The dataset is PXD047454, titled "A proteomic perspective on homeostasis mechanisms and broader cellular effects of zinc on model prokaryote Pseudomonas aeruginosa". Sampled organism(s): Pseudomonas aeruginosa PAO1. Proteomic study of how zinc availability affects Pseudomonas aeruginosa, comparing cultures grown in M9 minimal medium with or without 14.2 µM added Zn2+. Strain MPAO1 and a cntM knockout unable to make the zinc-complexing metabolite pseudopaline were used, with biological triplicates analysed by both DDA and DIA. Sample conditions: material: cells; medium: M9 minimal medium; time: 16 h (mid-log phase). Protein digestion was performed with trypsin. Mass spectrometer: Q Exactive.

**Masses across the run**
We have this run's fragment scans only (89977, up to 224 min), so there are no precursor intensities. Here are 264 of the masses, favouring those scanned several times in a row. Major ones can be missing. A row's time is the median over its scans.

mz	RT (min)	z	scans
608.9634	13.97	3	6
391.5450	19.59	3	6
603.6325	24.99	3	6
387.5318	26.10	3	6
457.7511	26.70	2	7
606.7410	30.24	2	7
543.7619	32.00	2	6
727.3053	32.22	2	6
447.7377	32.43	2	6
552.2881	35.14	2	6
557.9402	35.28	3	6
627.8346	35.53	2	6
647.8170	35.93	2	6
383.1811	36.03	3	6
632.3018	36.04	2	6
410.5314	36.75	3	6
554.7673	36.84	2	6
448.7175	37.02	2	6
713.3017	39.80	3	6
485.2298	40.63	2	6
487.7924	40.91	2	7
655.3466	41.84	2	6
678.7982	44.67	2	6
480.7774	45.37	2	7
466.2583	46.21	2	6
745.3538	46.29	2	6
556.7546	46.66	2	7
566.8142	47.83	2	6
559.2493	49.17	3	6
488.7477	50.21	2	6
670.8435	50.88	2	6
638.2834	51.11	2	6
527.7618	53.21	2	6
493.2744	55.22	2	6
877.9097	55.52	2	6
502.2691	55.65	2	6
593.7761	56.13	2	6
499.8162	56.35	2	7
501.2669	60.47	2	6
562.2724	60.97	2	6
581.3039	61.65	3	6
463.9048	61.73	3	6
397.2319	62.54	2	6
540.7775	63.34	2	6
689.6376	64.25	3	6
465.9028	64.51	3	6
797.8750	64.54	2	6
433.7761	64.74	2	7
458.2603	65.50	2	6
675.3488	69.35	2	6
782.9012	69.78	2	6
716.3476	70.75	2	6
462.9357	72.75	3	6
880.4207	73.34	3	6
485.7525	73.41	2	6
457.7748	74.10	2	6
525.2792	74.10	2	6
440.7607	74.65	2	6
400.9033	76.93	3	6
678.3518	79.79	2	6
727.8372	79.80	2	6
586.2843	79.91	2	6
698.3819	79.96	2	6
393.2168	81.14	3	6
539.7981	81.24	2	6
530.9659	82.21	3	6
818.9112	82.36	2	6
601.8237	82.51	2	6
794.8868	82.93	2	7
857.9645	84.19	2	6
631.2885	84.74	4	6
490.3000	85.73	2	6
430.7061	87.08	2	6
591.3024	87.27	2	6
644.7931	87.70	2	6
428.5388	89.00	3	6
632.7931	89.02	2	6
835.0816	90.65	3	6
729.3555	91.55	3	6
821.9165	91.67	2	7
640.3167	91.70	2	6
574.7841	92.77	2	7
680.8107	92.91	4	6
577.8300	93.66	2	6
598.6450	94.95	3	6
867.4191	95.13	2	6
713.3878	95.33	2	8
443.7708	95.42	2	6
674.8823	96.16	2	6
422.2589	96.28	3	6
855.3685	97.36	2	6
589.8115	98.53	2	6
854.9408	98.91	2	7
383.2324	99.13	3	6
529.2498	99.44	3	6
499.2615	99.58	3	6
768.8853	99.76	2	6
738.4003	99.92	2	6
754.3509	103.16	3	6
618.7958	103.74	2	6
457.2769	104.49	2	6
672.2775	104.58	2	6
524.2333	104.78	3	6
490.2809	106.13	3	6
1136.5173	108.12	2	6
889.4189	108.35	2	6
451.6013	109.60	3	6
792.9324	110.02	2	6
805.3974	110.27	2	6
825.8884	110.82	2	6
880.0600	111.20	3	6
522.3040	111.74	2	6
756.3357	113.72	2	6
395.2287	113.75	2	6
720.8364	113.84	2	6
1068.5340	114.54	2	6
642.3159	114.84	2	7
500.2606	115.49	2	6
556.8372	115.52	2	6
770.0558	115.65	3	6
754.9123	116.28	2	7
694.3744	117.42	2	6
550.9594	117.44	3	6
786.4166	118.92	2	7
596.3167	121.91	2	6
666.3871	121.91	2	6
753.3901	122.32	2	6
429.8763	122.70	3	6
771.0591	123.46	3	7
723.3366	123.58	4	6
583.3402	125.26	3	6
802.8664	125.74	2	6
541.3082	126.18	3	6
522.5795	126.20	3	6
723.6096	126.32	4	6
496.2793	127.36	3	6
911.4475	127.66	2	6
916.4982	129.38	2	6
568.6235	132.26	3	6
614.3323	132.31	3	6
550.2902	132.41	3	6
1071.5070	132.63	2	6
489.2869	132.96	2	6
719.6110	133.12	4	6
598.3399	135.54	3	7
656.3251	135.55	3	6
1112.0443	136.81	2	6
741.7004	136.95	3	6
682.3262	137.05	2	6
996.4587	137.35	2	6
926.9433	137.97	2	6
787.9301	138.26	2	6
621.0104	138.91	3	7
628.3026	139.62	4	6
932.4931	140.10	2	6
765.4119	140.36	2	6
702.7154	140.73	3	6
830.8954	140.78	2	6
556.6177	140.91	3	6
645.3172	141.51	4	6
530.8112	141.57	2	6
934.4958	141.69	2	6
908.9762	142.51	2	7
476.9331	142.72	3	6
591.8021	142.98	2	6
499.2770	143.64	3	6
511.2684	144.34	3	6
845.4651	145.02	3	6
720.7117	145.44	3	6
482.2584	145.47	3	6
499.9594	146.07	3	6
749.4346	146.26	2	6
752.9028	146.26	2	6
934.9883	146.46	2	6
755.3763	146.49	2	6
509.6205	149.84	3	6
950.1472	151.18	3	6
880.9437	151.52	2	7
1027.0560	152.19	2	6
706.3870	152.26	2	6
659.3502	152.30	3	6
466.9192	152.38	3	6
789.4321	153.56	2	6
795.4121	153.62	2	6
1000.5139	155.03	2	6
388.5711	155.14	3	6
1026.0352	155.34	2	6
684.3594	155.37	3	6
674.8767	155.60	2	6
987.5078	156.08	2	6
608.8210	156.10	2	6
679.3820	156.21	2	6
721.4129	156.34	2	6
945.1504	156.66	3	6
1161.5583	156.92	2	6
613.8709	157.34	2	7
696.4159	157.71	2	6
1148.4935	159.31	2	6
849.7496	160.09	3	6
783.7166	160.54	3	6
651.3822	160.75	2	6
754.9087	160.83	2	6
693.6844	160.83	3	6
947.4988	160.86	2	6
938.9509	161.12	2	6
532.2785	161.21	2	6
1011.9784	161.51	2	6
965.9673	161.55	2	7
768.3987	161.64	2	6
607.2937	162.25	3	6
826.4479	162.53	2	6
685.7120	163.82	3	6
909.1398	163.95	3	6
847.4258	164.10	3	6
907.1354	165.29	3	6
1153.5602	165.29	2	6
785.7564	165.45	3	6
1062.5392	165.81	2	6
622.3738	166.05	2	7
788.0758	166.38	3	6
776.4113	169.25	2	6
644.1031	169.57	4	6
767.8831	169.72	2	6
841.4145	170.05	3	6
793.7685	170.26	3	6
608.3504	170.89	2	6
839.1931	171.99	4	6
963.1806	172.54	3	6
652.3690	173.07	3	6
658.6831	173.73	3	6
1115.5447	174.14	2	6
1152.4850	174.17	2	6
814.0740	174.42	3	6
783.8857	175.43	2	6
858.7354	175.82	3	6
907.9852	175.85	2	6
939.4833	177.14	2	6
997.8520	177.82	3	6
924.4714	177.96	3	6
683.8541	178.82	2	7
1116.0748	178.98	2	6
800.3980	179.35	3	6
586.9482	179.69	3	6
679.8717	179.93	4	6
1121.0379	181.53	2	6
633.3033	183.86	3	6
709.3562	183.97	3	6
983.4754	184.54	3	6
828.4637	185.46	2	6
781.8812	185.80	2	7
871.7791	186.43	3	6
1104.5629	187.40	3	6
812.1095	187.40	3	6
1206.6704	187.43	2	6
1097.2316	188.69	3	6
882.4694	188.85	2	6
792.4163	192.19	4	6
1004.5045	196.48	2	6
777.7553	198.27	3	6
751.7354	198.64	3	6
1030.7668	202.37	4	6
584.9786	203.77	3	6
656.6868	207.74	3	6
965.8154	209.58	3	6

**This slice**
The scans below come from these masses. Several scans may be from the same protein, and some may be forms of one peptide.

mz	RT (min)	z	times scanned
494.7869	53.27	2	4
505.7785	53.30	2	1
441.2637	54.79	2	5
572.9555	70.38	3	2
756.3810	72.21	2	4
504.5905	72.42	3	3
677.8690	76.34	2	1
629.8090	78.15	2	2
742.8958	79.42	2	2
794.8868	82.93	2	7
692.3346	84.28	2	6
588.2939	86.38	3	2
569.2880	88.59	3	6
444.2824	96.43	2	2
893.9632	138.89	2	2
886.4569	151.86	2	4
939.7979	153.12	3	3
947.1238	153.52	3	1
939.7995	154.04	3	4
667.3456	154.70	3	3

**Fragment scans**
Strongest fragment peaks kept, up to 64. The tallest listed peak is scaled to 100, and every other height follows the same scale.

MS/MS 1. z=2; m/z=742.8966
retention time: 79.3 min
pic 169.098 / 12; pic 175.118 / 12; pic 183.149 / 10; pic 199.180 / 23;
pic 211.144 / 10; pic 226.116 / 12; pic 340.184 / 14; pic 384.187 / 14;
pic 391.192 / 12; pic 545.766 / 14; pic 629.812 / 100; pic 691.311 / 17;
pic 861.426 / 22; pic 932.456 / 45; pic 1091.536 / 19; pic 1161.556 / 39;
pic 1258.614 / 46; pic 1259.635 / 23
Fragment annotation: [(175.12, "y1 +R"), (391.19, "y3 +SE"), (691.31, "y5 +YH"), (932.46, "y8 +GLA"), (545.77, "y10^2+ +GT"), (1161.56, "y11 +A"), (1258.61, "y12 +P"), (629.81, "y12^2+"), (199.18, "a2"), (169.10, "PA internal"), (183.15, "IP-28 internal"), (211.14, "IP internal"), (226.12, "PAG internal"), (384.19, "PAGTG internal")]
Top candidate: LIPAGTGLAYHSER, probability 99%

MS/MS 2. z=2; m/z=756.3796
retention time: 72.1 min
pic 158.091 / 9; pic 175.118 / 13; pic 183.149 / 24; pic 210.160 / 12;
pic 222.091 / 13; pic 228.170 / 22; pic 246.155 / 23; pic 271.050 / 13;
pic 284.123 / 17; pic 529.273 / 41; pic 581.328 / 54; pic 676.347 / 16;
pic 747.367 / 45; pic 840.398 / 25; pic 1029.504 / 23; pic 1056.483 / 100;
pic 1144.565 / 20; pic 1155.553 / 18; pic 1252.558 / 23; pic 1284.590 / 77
Fragment annotation: [(581.33, "y5"), (840.40, "y8 +SGD"), (1056.48, "y10 +SE"), (1155.55, "y11 +V"), (1284.59, "y12 +E"), (228.17, "b2 +KV"), (1252.56, "b12"), (210.16, "b2-18"), (747.37, "precursor-18^2+")]
Top candidate: KVEVSESGDSSFIK, probability 90%

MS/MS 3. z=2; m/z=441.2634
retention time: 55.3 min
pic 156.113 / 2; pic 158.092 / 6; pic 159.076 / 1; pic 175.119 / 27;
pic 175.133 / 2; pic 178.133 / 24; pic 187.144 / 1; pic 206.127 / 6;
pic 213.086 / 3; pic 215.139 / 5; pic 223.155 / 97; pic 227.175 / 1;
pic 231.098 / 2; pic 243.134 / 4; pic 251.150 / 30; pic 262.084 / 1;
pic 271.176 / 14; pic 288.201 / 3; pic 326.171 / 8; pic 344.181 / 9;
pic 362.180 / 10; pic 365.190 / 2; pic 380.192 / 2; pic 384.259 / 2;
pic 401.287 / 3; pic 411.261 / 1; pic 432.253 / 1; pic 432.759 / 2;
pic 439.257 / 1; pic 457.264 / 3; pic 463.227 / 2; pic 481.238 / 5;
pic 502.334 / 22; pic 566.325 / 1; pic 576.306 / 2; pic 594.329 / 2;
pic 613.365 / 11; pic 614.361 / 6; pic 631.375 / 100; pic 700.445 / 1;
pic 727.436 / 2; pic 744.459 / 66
Fragment annotation: [(175.12, "y1 +R"), (288.20, "y2 +L"), (401.29, "y3 +I"), (502.33, "y4 +T"), (631.38, "y5 +E"), (744.46, "y6 +I"), (251.15, "b2 +HI"), (380.19, "b3 +E"), (481.24, "b4 +T"), (594.33, "b5 +I"), (158.09, "y1-17"), (271.18, "y2-17"), (384.26, "y3-17"), (613.37, "y5-18"), (727.44, "y6-17"), (362.18, "b3-18"), (463.23, "b4-18"), (223.16, "a2"), (566.33, "a5"), (432.25, "precursor-18^2+"), (187.14, "TI-28 internal"), (213.09, "ET-18 internal"), (215.14, "TI internal"), (227.18, "IL internal"), (231.10, "ET internal"), (243.13, "IE internal"), (326.17, "IET-18 internal"), (344.18, "IET internal"), (457.26, "IETI internal")]
Top candidate: HIETILR, probability 99%

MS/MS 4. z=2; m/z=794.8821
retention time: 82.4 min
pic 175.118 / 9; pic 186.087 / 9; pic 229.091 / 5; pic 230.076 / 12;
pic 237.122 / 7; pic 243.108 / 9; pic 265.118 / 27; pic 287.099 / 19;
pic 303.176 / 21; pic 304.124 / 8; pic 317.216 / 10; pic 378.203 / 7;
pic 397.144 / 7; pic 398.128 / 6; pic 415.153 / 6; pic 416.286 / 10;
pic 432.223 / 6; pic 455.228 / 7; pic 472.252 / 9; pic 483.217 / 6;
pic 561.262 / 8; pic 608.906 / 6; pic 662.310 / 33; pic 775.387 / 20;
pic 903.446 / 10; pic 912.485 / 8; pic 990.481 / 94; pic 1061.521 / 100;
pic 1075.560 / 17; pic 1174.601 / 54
Fragment annotation: [(175.12, "y1 +R"), (303.18, "y3 +GA"), (432.22, "y4 +E"), (561.26, "y5 +E"), (662.31, "y6 +T"), (775.39, "y7 +I"), (903.45, "y8 +Q"), (990.48, "y9 +S"), (1061.52, "y10 +A"), (1174.60, "y11 +L"), (230.08, "b3 +GGD"), (287.10, "b4 +G"), (415.15, "b5 +Q"), (397.14, "b5-18"), (398.13, "b5-17"), (186.09, "GQ internal")]
Top candidate: GGDGQLASQITEEGAR, probability 99%

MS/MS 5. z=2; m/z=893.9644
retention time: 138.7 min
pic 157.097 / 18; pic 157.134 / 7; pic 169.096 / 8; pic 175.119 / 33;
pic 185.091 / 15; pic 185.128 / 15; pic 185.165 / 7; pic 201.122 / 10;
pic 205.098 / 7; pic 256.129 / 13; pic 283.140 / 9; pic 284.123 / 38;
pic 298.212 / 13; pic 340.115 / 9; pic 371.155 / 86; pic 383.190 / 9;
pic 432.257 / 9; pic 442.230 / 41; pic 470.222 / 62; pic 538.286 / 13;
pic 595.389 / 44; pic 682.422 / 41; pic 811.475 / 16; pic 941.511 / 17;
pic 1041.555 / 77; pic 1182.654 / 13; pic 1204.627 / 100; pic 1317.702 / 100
Fragment annotation: [(175.12, "y1 +R"), (595.39, "y5"), (682.42, "y6 +S"), (811.48, "y7 +E"), (1041.56, "y9 +TE"), (1204.63, "y10 +Y"), (1317.70, "y11 +L"), (185.09, "b2 +SP"), (256.13, "b3 +A"), (371.16, "b4 +D"), (470.22, "b5 +V"), (157.10, "a2"), (442.23, "a5"), (169.10, "PA internal"), (284.12, "PAD internal"), (383.19, "PADV internal")]
Top candidate: SPADVLYTEESPPLIR, probability 99%

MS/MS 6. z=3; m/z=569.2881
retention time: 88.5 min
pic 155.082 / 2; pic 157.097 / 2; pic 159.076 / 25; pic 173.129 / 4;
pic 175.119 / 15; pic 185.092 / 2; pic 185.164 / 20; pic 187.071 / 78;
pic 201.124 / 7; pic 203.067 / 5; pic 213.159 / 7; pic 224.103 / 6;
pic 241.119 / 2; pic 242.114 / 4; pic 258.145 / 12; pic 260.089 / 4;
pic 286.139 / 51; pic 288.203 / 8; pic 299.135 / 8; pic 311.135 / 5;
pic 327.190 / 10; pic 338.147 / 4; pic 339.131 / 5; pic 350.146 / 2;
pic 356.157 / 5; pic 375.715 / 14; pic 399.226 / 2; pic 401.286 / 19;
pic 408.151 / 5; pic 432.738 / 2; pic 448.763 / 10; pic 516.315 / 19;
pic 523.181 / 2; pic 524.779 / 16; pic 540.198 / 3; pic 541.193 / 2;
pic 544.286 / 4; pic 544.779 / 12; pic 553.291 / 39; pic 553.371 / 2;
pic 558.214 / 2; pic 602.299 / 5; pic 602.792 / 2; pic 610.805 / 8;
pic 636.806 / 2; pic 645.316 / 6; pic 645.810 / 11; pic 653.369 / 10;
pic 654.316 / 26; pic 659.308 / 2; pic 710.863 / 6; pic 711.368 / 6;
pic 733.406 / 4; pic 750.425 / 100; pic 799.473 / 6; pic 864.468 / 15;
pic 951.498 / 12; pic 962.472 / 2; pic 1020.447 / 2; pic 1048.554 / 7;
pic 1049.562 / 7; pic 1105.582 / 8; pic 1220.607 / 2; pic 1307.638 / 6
Fragment annotation: [(175.12, "y1 +R"), (288.20, "y2 +L"), (401.29, "y3 +I"), (516.32, "y4 +D"), (653.37, "y5 +H"), (327.19, "y5^2+"), (750.43, "y6 +P"), (375.72, "y6^2+"), (864.47, "y7 +N"), (432.74, "y7^2+"), (951.50, "y8 +S"), (1048.55, "y9 +P"), (524.78, "y9^2+"), (1105.58, "y10 +G"), (553.29, "y10^2+"), (1220.61, "y11 +D"), (610.81, "y11^2+"), (1307.64, "y12 +S"), (654.32, "y12^2+"), (710.86, "y13^2+ +I"), (187.07, "b2 +GE"), (286.14, "b3 +V"), (399.23, "b4 +I"), (733.41, "y6-17"), (544.29, "y10-18^2+"), (544.78, "y10-17^2+"), (645.32, "y12-18^2+"), (645.81, "y12-17^2+"), (159.08, "a2"), (258.15, "a3"), (155.08, "GP internal"), (157.10, "PS-28 internal"), (173.13, "IS-28 internal"), (185.09, "PS internal"), (185.16, "VI-28 internal"), (201.12, "IS internal"), (203.07, "SD internal"), (213.16, "VI internal"), (224.10, "GPS-18 internal"), (242.11, "GPS internal"), (260.09, "SDG internal"), (299.14, "PSN internal"), (350.15, "PHD internal"), (356.16, "GPSN internal"), (711.37, "y13^2+ iso1"), (1049.56, "y9 iso1")]
Top candidate: GEVISDGPSNPHDILR, probability 99%

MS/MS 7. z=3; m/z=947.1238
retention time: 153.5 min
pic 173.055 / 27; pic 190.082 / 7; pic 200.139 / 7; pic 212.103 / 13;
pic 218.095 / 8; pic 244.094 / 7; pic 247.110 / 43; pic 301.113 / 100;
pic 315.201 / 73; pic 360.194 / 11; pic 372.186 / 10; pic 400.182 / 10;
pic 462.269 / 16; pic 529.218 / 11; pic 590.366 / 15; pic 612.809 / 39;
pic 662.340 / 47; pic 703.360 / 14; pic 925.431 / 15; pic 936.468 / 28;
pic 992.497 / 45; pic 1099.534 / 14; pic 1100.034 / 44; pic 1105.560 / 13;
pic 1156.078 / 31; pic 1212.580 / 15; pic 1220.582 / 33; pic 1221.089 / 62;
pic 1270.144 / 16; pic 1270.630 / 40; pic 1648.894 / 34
Fragment annotation: [(315.20, "y3 +PAK"), (462.27, "y4 +F"), (590.37, "y5 +K"), (992.50, "y9"), (1099.53, "y19^2+"), (1156.08, "y20^2+ +L"), (1220.58, "y21^2+ +E"), (1270.14, "y22^2+ +V"), (173.06, "b2 +GD"), (301.11, "b3 +Q"), (400.18, "b4 +V"), (529.22, "b5 +E"), (200.14, "y2-18"), (372.19, "a4"), (244.09, "DQ internal"), (1221.09, "y21^2+ iso1")]
Top candidate: GDQVELTQVLEENEQLGTEDKFPAK with a sodium ion in place of a proton (+21.982 Da) (unlocalised), probability 40%

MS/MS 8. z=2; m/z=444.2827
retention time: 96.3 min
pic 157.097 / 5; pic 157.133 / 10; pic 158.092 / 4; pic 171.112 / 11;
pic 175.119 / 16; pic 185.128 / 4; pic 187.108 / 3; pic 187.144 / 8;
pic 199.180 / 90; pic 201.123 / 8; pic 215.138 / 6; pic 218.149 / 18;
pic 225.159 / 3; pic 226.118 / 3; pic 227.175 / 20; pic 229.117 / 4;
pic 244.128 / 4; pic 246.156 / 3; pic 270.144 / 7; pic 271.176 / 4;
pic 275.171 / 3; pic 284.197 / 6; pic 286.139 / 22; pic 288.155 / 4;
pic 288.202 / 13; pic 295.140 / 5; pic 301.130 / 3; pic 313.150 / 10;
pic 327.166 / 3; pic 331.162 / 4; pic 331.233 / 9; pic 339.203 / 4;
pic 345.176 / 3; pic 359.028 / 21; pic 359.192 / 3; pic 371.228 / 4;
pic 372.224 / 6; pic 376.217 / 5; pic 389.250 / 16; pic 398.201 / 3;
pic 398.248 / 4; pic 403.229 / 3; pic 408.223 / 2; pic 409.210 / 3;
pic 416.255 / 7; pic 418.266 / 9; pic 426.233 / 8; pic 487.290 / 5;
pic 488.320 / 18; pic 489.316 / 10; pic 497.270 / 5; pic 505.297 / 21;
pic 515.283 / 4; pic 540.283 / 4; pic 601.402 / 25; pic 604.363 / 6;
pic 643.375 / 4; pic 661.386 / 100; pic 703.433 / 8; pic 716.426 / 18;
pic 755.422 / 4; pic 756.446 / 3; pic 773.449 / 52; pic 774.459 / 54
Fragment annotation: [(218.15, "y2 +AK"), (331.23, "y3 +L"), (418.27, "y4 +S"), (505.30, "y5 +S"), (604.36, "y6 +V"), (661.39, "y7 +G"), (227.18, "b2 +LL"), (284.20, "b3 +G"), (201.12, "y2-17"), (487.29, "y5-18"), (643.38, "y7-18"), (199.18, "a2"), (157.10, "GV internal"), (157.13, "LA-28 internal"), (185.13, "LA internal"), (187.11, "VS internal"), (226.12, "GVS-18 internal"), (244.13, "GVS internal"), (270.14, "SSL-18 internal"), (288.16, "SSL internal"), (331.16, "GVSS internal"), (359.19, "SSLA internal")]
Top candidate: LLGVSSLAK, probability 99%
Likely interfering peptide: IGDLVTIR [z=2] - b2 171.11, y1 175.12, b3 286.14, y2 288.20, y3 389.25, y4 488.32, y5 601.40, y6 716.43, y7 773.45

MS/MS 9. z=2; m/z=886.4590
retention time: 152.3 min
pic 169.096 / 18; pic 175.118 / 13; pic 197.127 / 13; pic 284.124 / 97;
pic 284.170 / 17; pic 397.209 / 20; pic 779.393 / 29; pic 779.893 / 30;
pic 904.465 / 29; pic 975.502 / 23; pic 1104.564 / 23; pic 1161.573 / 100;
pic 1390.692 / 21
Fragment annotation: [(175.12, "y1 +R"), (904.47, "y8"), (975.50, "y9 +A"), (1104.56, "y10 +E"), (1161.57, "y11 +G"), (779.39, "y15^2+"), (197.13, "b2-18"), (169.10, "PA internal"), (284.12, "PAD internal"), (397.21, "PADL internal"), (779.89, "y15^2+ iso1")]
Top candidate: LTPADLGEASEALSLER, probability 90%

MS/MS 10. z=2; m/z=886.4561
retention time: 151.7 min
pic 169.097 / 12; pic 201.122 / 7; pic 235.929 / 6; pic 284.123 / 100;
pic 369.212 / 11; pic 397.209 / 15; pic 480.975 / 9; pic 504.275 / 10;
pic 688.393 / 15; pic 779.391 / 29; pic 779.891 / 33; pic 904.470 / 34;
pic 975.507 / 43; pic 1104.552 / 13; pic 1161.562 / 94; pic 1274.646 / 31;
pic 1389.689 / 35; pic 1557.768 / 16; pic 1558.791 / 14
The same precursor as scan 9. Shared peaks include scan 9's y8, y9, y10, y11 and y15^2+.
Fragment annotation: [(504.28, "y4"), (688.39, "y6 +AL"), (904.47, "y8 +SE"), (975.51, "y9 +A"), (1104.55, "y10 +E"), (1161.56, "y11 +G"), (1274.65, "y12 +L"), (1389.69, "y13 +D"), (1557.77, "y15 +PA"), (779.39, "y15^2+"), (169.10, "PA internal"), (201.12, "LS internal"), (284.12, "PAD internal"), (397.21, "PADL internal"), (779.89, "y15^2+ iso1")]
Top candidate: LTPADLGEASEALSLER, probability 99%

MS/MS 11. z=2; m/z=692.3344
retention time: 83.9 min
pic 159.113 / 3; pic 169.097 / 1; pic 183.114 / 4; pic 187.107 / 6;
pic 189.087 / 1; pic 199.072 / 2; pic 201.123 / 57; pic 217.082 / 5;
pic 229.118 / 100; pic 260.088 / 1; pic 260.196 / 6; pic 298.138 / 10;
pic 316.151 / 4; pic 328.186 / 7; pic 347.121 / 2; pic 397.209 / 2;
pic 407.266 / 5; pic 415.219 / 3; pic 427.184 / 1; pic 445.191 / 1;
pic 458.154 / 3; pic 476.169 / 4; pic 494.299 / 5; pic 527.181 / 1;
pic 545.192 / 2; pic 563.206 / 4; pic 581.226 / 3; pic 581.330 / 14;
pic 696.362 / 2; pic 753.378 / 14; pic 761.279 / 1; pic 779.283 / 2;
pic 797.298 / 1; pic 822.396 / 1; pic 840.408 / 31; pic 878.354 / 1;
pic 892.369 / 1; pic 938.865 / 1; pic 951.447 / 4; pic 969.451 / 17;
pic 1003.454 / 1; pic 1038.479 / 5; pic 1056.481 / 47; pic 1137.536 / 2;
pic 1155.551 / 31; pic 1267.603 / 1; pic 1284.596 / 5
Against scan 2, the neutral mass is about 128.09 Da lighter. The peaks in common include scan 2's y5, y8, y10, y11 and y12.
Fragment annotation: [(260.20, "y2 +IK"), (407.27, "y3 +F"), (494.30, "y4 +S"), (581.33, "y5 +S"), (696.36, "y6 +D"), (753.38, "y7 +G"), (840.41, "y8 +S"), (969.45, "y9 +E"), (1056.48, "y10 +S"), (1155.55, "y11 +V"), (1284.60, "y12 +E"), (229.12, "b2 +VE"), (328.19, "b3 +V"), (415.22, "b4 +S"), (822.40, "y8-18"), (951.45, "y9-18"), (1038.48, "y10-18"), (1137.54, "y11-18"), (397.21, "b4-18"), (201.12, "a2"), (159.11, "VS-28 internal"), (169.10, "VS-18 internal"), (187.11, "VS internal"), (189.09, "SE-28 internal"), (199.07, "SE-18 internal"), (217.08, "SE internal"), (260.09, "SGD internal"), (298.14, "EVS-18 internal"), (316.15, "EVS internal"), (347.12, "SGDS internal"), (445.19, "EVSE internal")]
Top candidate: VEVSESGDSSFIK, probability 99%

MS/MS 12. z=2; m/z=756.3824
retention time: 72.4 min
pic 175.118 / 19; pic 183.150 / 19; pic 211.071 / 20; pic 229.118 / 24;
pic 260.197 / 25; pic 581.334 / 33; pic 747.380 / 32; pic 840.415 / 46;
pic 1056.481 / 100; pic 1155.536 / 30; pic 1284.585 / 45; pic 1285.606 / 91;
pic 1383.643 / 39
The same precursor as scan 2 and at about the same time. Shared peaks include scan 2's y5, y8, y10, y11 and y12.
Fragment annotation: [(260.20, "y2 +IK"), (581.33, "y5 +SSF"), (840.42, "y8 +SGD"), (1056.48, "y10 +SE"), (1155.54, "y11 +V"), (1284.59, "y12 +E"), (1383.64, "y13 +V"), (747.38, "precursor-18^2+"), (229.12, "VE internal")]
Top candidate: KVEVSESGDSSFIK, probability 99%

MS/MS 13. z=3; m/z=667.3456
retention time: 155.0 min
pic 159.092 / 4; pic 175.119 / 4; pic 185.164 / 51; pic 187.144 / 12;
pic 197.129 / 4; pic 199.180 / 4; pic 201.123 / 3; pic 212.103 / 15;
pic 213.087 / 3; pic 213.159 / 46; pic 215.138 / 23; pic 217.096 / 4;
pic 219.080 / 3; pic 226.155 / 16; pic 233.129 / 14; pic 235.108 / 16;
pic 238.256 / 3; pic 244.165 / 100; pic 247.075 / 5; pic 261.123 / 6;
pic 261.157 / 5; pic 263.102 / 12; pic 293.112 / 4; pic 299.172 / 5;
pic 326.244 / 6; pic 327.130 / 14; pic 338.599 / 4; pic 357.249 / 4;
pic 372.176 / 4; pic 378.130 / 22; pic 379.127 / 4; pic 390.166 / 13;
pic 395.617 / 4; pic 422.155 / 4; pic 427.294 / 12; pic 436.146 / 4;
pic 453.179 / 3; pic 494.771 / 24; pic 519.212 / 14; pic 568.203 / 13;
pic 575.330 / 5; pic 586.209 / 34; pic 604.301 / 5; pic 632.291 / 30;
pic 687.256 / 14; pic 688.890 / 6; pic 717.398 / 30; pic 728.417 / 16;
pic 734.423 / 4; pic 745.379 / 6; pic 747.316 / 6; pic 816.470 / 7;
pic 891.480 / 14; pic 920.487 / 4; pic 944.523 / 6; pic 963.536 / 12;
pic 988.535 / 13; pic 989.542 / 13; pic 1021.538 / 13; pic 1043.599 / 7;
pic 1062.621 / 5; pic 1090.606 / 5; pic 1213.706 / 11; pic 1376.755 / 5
Fragment annotation: [(244.17, "y2 +PK"), (357.25, "y3 +I"), (728.42, "y6 +EEL"), (891.48, "y7 +Y"), (988.54, "y8 +P"), (494.77, "y8^2+"), (213.16, "b2 +LV"), (326.24, "b3 +I"), (427.29, "b4 +T"), (226.16, "y2-18"), (185.16, "a2"), (327.13, "PND internal"), (372.18, "EEL internal"), (390.17, "PYE internal"), (422.16, "YEE internal"), (519.21, "PYEE internal"), (586.21, "PNDGSD internal"), (632.29, "PYEEL internal"), (745.38, "PYEELI internal"), (989.54, "y8 iso1")]
Top candidate: LVITPNDGSDPYEELIPK, probability 90%
Likely interfering peptide: FDDMLYAVVARPPVYGGK [z=3] - y3 261.16, b2 263.10, b3 378.13, y10 1043.60, y12 1213.71

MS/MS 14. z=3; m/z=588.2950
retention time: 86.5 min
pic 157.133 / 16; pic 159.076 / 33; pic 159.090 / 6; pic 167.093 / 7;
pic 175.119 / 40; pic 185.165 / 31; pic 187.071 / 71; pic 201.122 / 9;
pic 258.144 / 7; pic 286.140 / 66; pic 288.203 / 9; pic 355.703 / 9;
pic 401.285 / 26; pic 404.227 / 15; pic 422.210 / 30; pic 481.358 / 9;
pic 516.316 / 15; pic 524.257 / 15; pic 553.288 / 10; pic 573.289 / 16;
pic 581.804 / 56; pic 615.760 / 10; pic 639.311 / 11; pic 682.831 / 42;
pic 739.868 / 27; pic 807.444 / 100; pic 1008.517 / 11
Against scan 6, this peptide measures about 57.02 Da heavier. The peaks in common include scan 6's b2, b3, y1, y2, y3 and y4. Shifted by that mass, divided by the ion's charge: scan 6's y5^2+ to 355.70, y6 to 807.44, y6^2+ to 404.23, y8 to 1008.52, y9^2+ to 553.29.
Fragment annotation: [(175.12, "y1 +R"), (288.20, "y2 +L"), (401.29, "y3 +I"), (516.32, "y4 +D"), (355.70, "y5^2+ +H(cam)"), (807.44, "y6 +P"), (404.23, "y6^2+"), (1008.52, "y8 +SN"), (553.29, "y9^2+ +P"), (581.80, "y10^2+ +G"), (639.31, "y11^2+ +D"), (682.83, "y12^2+ +S"), (187.07, "b2 +GE"), (286.14, "b3 +V"), (573.29, "y10-17^2+"), (159.08, "a2"), (258.14, "a3"), (201.12, "IS internal")]
Top candidate: GEVISDGPSNPH(cam)DILR, probability 90%

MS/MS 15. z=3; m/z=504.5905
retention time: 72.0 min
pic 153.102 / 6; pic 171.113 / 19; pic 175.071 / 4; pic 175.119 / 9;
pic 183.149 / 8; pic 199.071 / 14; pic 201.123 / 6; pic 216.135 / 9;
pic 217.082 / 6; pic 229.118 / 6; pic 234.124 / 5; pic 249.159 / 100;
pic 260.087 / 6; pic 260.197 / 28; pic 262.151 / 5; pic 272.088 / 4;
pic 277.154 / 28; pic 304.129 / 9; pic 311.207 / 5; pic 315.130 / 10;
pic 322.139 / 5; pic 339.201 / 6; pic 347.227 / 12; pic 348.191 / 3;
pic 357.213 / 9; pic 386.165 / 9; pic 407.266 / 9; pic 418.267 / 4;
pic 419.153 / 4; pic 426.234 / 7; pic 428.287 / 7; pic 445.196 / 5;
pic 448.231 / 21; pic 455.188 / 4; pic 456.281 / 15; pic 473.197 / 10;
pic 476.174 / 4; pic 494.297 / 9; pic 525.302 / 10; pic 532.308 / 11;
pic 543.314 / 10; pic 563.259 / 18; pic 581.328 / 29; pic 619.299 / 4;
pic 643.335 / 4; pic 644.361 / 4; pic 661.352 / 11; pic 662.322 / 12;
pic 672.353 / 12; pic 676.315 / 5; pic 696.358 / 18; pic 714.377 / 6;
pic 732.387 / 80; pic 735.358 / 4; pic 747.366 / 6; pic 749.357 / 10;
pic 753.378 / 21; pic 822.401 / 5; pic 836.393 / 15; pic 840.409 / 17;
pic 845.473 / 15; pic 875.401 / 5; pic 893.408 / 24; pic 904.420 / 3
Same neutral mass as scan 12, at another charge and at about the same time. Shared peaks include scan 12's y2, y5 and y8.
Fragment annotation: [(260.20, "y2 +IK"), (407.27, "y3 +F"), (494.30, "y4 +S"), (581.33, "y5 +S"), (696.36, "y6 +D"), (753.38, "y7 +G"), (840.41, "y8 +S"), (357.21, "b3 +KVE"), (456.28, "b4 +V"), (543.31, "b5 +S"), (672.35, "b6 +E"), (822.40, "y8-18"), (339.20, "b3-18"), (525.30, "b5-18"), (428.29, "a4"), (644.36, "a6"), (260.09, "SGD internal"), (304.13, "SSF-18 internal"), (322.14, "SSF internal"), (445.20, "EVSE internal")]
Top candidate: KVEVSESGDSSFIK, probability 99%
Likely interfering peptide: YLAENASKL [z=2] - b2 277.15, y3 347.23, b3 348.19, y4 418.27, y5 532.31, y6 661.35, y7 732.39, y8 845.47

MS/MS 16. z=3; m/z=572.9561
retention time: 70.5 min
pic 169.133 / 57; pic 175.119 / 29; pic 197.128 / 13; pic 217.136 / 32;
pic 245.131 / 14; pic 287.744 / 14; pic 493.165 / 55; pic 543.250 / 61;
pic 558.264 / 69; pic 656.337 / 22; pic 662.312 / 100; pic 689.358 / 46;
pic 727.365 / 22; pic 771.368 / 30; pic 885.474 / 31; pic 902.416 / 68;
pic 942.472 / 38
Against scan 4, this peptide measures about 128.10 Da heavier. Shared peaks include scan 4's y1 and y6. Moved by the same mass: scan 4's b5 to 543.25 (b6 here).
Fragment annotation: [(175.12, "y1 +R"), (662.31, "y6"), (543.25, "b6"), (656.34, "b7 +L"), (727.37, "b8 +A"), (942.47, "b10 +SQ")]
Top candidate: KGGDGQLASQITEEGAR, probability 90%

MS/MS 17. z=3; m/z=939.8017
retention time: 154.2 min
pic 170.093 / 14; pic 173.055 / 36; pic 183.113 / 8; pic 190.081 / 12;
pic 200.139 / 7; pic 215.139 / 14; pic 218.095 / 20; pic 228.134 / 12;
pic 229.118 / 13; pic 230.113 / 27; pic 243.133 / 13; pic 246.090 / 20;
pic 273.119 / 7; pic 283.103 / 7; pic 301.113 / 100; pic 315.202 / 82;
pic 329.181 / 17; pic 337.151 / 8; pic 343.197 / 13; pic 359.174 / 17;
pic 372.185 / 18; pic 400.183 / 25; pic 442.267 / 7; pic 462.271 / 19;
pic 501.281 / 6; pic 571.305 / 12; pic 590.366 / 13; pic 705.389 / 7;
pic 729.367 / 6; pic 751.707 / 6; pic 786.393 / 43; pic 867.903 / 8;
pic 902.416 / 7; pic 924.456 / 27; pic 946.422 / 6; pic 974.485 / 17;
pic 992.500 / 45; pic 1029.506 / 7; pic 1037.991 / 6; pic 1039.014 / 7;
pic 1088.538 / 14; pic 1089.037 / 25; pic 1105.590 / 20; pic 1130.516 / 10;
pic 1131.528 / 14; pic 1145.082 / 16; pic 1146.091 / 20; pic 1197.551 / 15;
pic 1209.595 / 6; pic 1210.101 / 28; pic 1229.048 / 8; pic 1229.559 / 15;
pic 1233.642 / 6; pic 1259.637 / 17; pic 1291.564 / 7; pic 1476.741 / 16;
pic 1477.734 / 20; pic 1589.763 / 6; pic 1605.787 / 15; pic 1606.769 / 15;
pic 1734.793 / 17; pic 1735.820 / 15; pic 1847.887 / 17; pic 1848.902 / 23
Fragment annotation: [(315.20, "y3 +PAK"), (462.27, "y4 +F"), (590.37, "y5 +K"), (705.39, "y6 +D"), (992.50, "y9 +GTE"), (1105.59, "y10 +L"), (1233.64, "y11 +Q"), (1476.74, "y13 +NE"), (1605.79, "y14 +E"), (1734.79, "y15 +E"), (867.90, "y15^2+"), (1847.89, "y16 +L"), (924.46, "y16^2+"), (1088.54, "y19^2+ +TQV"), (1145.08, "y20^2+ +L"), (1209.60, "y21^2+ +E"), (173.06, "b2 +GD"), (301.11, "b3 +Q"), (400.18, "b4 +V"), (200.14, "y2-18"), (974.49, "y9-18"), (1029.51, "y18-17^2+"), (283.10, "b3-18"), (273.12, "a3"), (372.19, "a4"), (215.14, "LT internal"), (228.13, "QV internal"), (229.12, "VE internal"), (230.11, "TQ internal"), (243.13, "EL internal"), (329.18, "TQV internal"), (343.20, "LTQ internal"), (442.27, "LTQV internal"), (1089.04, "y19^2+ iso1"), (1477.73, "y13 iso1"), (1848.90, "y16 iso1")]
Top candidate: GDQVELTQVLEENEQLGTEDKFPAK, probability 99%

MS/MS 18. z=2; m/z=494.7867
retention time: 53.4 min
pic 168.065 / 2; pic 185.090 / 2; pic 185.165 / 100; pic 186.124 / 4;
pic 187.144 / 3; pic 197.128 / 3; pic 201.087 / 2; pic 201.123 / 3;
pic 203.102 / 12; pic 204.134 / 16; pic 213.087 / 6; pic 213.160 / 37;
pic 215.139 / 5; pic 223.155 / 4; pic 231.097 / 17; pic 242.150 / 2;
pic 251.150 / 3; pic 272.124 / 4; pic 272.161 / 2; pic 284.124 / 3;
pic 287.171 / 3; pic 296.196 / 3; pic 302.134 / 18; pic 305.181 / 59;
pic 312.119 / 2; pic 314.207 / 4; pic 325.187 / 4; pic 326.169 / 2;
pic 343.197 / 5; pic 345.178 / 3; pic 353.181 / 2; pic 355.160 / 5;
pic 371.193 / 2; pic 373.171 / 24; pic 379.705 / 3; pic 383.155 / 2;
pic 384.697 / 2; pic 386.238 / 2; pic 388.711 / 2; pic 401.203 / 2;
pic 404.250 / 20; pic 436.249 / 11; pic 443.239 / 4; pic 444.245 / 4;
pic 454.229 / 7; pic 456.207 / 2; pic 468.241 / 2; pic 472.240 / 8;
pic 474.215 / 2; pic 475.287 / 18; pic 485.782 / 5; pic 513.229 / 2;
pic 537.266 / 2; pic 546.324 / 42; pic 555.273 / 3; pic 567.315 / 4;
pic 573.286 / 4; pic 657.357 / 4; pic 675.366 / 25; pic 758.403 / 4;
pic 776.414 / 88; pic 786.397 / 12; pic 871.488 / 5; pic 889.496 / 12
Fragment annotation: [(204.13, "y2 +GK"), (305.18, "y3 +T"), (404.25, "y4 +V"), (475.29, "y5 +A"), (546.32, "y6 +A"), (675.37, "y7 +E"), (776.41, "y8 +T"), (388.71, "y8^2+"), (889.50, "y9 +L"), (213.16, "b2 +VL"), (314.21, "b3 +T"), (186.12, "y2-18"), (287.17, "y3-18"), (386.24, "y4-18"), (657.36, "y7-18"), (758.40, "y8-18"), (379.71, "y8-18^2+"), (871.49, "y9-18"), (436.25, "y9-18^2+"), (296.20, "b3-18"), (567.32, "b6-18"), (185.17, "a2"), (485.78, "precursor-18^2+"), (187.14, "LT-28 internal"), (197.13, "LT-18 internal"), (201.09, "EA internal"), (201.12, "VT internal"), (203.10, "TE-28 internal"), (213.09, "TE-18 internal"), (215.14, "LT internal"), (231.10, "TE internal"), (242.15, "AAV internal"), (272.12, "EAA internal"), (272.16, "AVT internal"), (284.12, "TEA-18 internal"), (302.13, "TEA internal"), (343.20, "AAVT internal"), (371.19, "EAAV internal"), (373.17, "TEAA internal")]
Top candidate: VLTEAAVTGK, probability 99%

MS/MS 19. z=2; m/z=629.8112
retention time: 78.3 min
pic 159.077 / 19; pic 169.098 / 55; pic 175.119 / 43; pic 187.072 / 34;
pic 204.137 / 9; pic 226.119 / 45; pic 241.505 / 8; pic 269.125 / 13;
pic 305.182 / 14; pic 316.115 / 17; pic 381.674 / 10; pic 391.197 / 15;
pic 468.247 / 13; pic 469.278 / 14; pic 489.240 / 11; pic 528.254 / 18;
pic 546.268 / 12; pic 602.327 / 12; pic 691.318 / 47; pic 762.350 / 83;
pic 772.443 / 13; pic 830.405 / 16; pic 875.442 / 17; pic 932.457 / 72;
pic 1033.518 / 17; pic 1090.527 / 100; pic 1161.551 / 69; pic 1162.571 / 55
Against scan 1, this peptide measures about 226.17 Da lighter. The peaks in common include scan 1's y1, y3, y5, y8 and y11.
Fragment annotation: [(175.12, "y1 +R"), (391.20, "y3 +SE"), (528.25, "y4 +H"), (691.32, "y5 +Y"), (762.35, "y6 +A"), (381.67, "y6^2+"), (875.44, "y7 +L"), (932.46, "y8 +G"), (1033.52, "y9 +T"), (1090.53, "y10 +G"), (1161.55, "y11 +A"), (169.10, "b2 +PA"), (226.12, "b3 +G"), (159.08, "GT internal")]
Top candidate: PAGTGLAYHSER, probability 99%

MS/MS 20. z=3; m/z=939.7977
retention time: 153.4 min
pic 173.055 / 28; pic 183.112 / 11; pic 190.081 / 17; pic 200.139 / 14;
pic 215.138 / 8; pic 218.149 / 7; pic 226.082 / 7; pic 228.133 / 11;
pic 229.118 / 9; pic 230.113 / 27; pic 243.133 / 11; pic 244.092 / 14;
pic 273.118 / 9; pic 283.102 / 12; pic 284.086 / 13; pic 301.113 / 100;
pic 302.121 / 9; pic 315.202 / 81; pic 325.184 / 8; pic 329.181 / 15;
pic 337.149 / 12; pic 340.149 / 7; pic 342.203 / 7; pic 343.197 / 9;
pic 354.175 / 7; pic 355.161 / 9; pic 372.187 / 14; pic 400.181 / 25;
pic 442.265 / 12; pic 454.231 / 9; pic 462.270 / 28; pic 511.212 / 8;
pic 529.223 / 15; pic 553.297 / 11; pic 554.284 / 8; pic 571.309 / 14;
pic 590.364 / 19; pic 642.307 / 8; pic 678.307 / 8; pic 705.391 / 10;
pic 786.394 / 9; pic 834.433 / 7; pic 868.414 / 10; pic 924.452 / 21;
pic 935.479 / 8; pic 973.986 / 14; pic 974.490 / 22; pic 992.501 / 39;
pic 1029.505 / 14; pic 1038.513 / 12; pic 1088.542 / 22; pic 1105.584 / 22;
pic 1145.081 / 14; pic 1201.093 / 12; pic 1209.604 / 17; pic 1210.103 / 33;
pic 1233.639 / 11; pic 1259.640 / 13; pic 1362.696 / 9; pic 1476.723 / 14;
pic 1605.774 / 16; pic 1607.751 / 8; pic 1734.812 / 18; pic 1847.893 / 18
The same precursor as scan 17. Recurring here: that scan's y13, y14, y15, y16, y16^2+, y19^2+, y20^2+ and y21^2+.
Fragment annotation: [(218.15, "y2 +AK"), (315.20, "y3 +P"), (462.27, "y4 +F"), (590.36, "y5 +K"), (705.39, "y6 +D"), (834.43, "y7 +E"), (935.48, "y8 +T"), (992.50, "y9 +G"), (1105.58, "y10 +L"), (553.30, "y10^2+"), (1233.64, "y11 +Q"), (1362.70, "y12 +E"), (1476.72, "y13 +N"), (1605.77, "y14 +E"), (1734.81, "y15 +E"), (1847.89, "y16 +L"), (924.45, "y16^2+"), (973.99, "y17^2+ +V"), (1088.54, "y19^2+ +TQ"), (1145.08, "y20^2+ +L"), (1209.60, "y21^2+ +E"), (173.06, "b2 +GD"), (301.11, "b3 +Q"), (400.18, "b4 +V"), (529.22, "b5 +E"), (642.31, "b6 +L"), (200.14, "y2-18"), (974.49, "y9-18"), (1029.51, "y18-17^2+"), (1201.09, "y21-17^2+"), (283.10, "b3-18"), (284.09, "b3-17"), (511.21, "b5-18"), (273.12, "a3"), (372.19, "a4"), (215.14, "LT internal"), (228.13, "QV internal"), (229.12, "VE internal"), (230.11, "TQ internal"), (243.13, "EL internal"), (244.09, "DQ internal"), (325.18, "LTQ-18 internal"), (329.18, "TQV internal"), (342.20, "VEL internal"), (343.20, "LTQ internal"), (442.27, "LTQV internal"), (1210.10, "y21^2+ iso1")]
Top candidate: GDQVELTQVLEENEQLGTEDKFPAK, probability 99%

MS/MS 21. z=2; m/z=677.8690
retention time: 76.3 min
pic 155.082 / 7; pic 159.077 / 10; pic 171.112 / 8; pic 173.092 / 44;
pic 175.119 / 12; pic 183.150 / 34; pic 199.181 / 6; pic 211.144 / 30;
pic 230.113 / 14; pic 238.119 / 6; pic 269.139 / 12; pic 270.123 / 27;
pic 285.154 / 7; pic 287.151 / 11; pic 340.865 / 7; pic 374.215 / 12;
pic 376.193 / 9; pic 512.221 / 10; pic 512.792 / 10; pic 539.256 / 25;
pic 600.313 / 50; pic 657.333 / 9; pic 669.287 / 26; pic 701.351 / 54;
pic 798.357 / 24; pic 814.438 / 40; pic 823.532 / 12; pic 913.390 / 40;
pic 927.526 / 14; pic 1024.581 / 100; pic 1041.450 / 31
Fragment annotation: [(175.12, "y1 +R"), (374.22, "y4 +GAA"), (600.31, "y6 +PE"), (701.35, "y7 +T"), (814.44, "y8 +I"), (927.53, "y9 +L"), (1024.58, "y10 +P"), (512.79, "y10^2+"), (173.09, "b2 +TA"), (230.11, "b3 +G"), (155.08, "b2-18"), (159.08, "GT internal"), (183.15, "PL-28 internal"), (211.14, "PL internal")]
Top candidate: TAGTPLITPEGAAR, probability 99%

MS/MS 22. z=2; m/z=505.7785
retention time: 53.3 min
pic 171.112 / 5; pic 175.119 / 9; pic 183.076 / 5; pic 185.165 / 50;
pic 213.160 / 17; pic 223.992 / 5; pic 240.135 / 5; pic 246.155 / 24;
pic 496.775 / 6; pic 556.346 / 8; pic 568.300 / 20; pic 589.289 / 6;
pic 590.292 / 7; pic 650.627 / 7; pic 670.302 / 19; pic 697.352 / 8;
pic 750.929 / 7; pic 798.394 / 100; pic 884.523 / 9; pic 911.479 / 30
Fragment annotation: [(697.35, "y7"), (798.39, "y8 +T"), (911.48, "y9 +L"), (213.16, "b2 +VL"), (589.29, "b6-18"), (185.17, "a2"), (496.78, "precursor-18^2+"), (171.11, "AV internal")]
Top candidate: VLTEAAVTGK and a sodium ion in place of a proton (+21.982 Da), position not fixed by the fragments, probability 40%

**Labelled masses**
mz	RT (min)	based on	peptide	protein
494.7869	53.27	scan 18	VLTEAAVTGK	rpoC
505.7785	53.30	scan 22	VLTEAAVTGK with a sodium ion in place of a proton (+21.982 Da) (unlocalised) (only a guess)	rpoC, if the peptide is right
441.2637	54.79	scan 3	HIETILR	rpoC
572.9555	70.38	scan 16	KGGDGQLASQITEEGAR	hitA
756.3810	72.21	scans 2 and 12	KVEVSESGDSSFIK	rpoC
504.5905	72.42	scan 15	KVEVSESGDSSFIK	rpoC
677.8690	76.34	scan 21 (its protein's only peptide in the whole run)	TAGTPLITPEGAAR	greB (rests on one peptide)
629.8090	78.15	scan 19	PAGTGLAYHSER	rpoC
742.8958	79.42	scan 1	LIPAGTGLAYHSER	rpoC
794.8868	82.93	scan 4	GGDGQLASQITEEGAR	hitA
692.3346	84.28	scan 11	VEVSESGDSSFIK	rpoC
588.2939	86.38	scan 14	GEVISDGPSNPH(cam)DILR	rpoC
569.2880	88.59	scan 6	GEVISDGPSNPHDILR	rpoC
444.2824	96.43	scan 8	LLGVSSLAK	rpoC
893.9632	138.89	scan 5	SPADVLYTEESPPLIR	hitA
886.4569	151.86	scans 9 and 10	LTPADLGEASEALSLER	hitA
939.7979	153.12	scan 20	GDQVELTQVLEENEQLGTEDKFPAK	rpoC
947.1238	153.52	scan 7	GDQVELTQVLEENEQLGTEDKFPAK and a sodium ion in place of a proton (+21.982 Da), position not fixed by the fragments (only a guess)	rpoC, if the peptide is right
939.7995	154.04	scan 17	GDQVELTQVLEENEQLGTEDKFPAK	rpoC
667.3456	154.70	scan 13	LVITPNDGSDPYEELIPK	rpoC

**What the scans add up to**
- Scans 1, 2, 3, 6, 8, 11, 12, 13, 14, 15, 17, 18, 19 and 20: 10 peptides of DNA-directed RNA polymerase subunit beta' (rpoC, Q9HWC9). These scans cover residues 1175-1192, 1207-1231, 1252-1258, 1263-1301, 1331-1340 and 1356-1369 of its 1399 residues. Scans 7 and 22 may belong here too.
- Scans 4, 5, 9, 10 and 16: 4 peptides of Ferric iron-binding periplasmic protein HitA (hitA, Q9HVA8). These scans cover residues 62-94 and 314-330 of its 335 residues.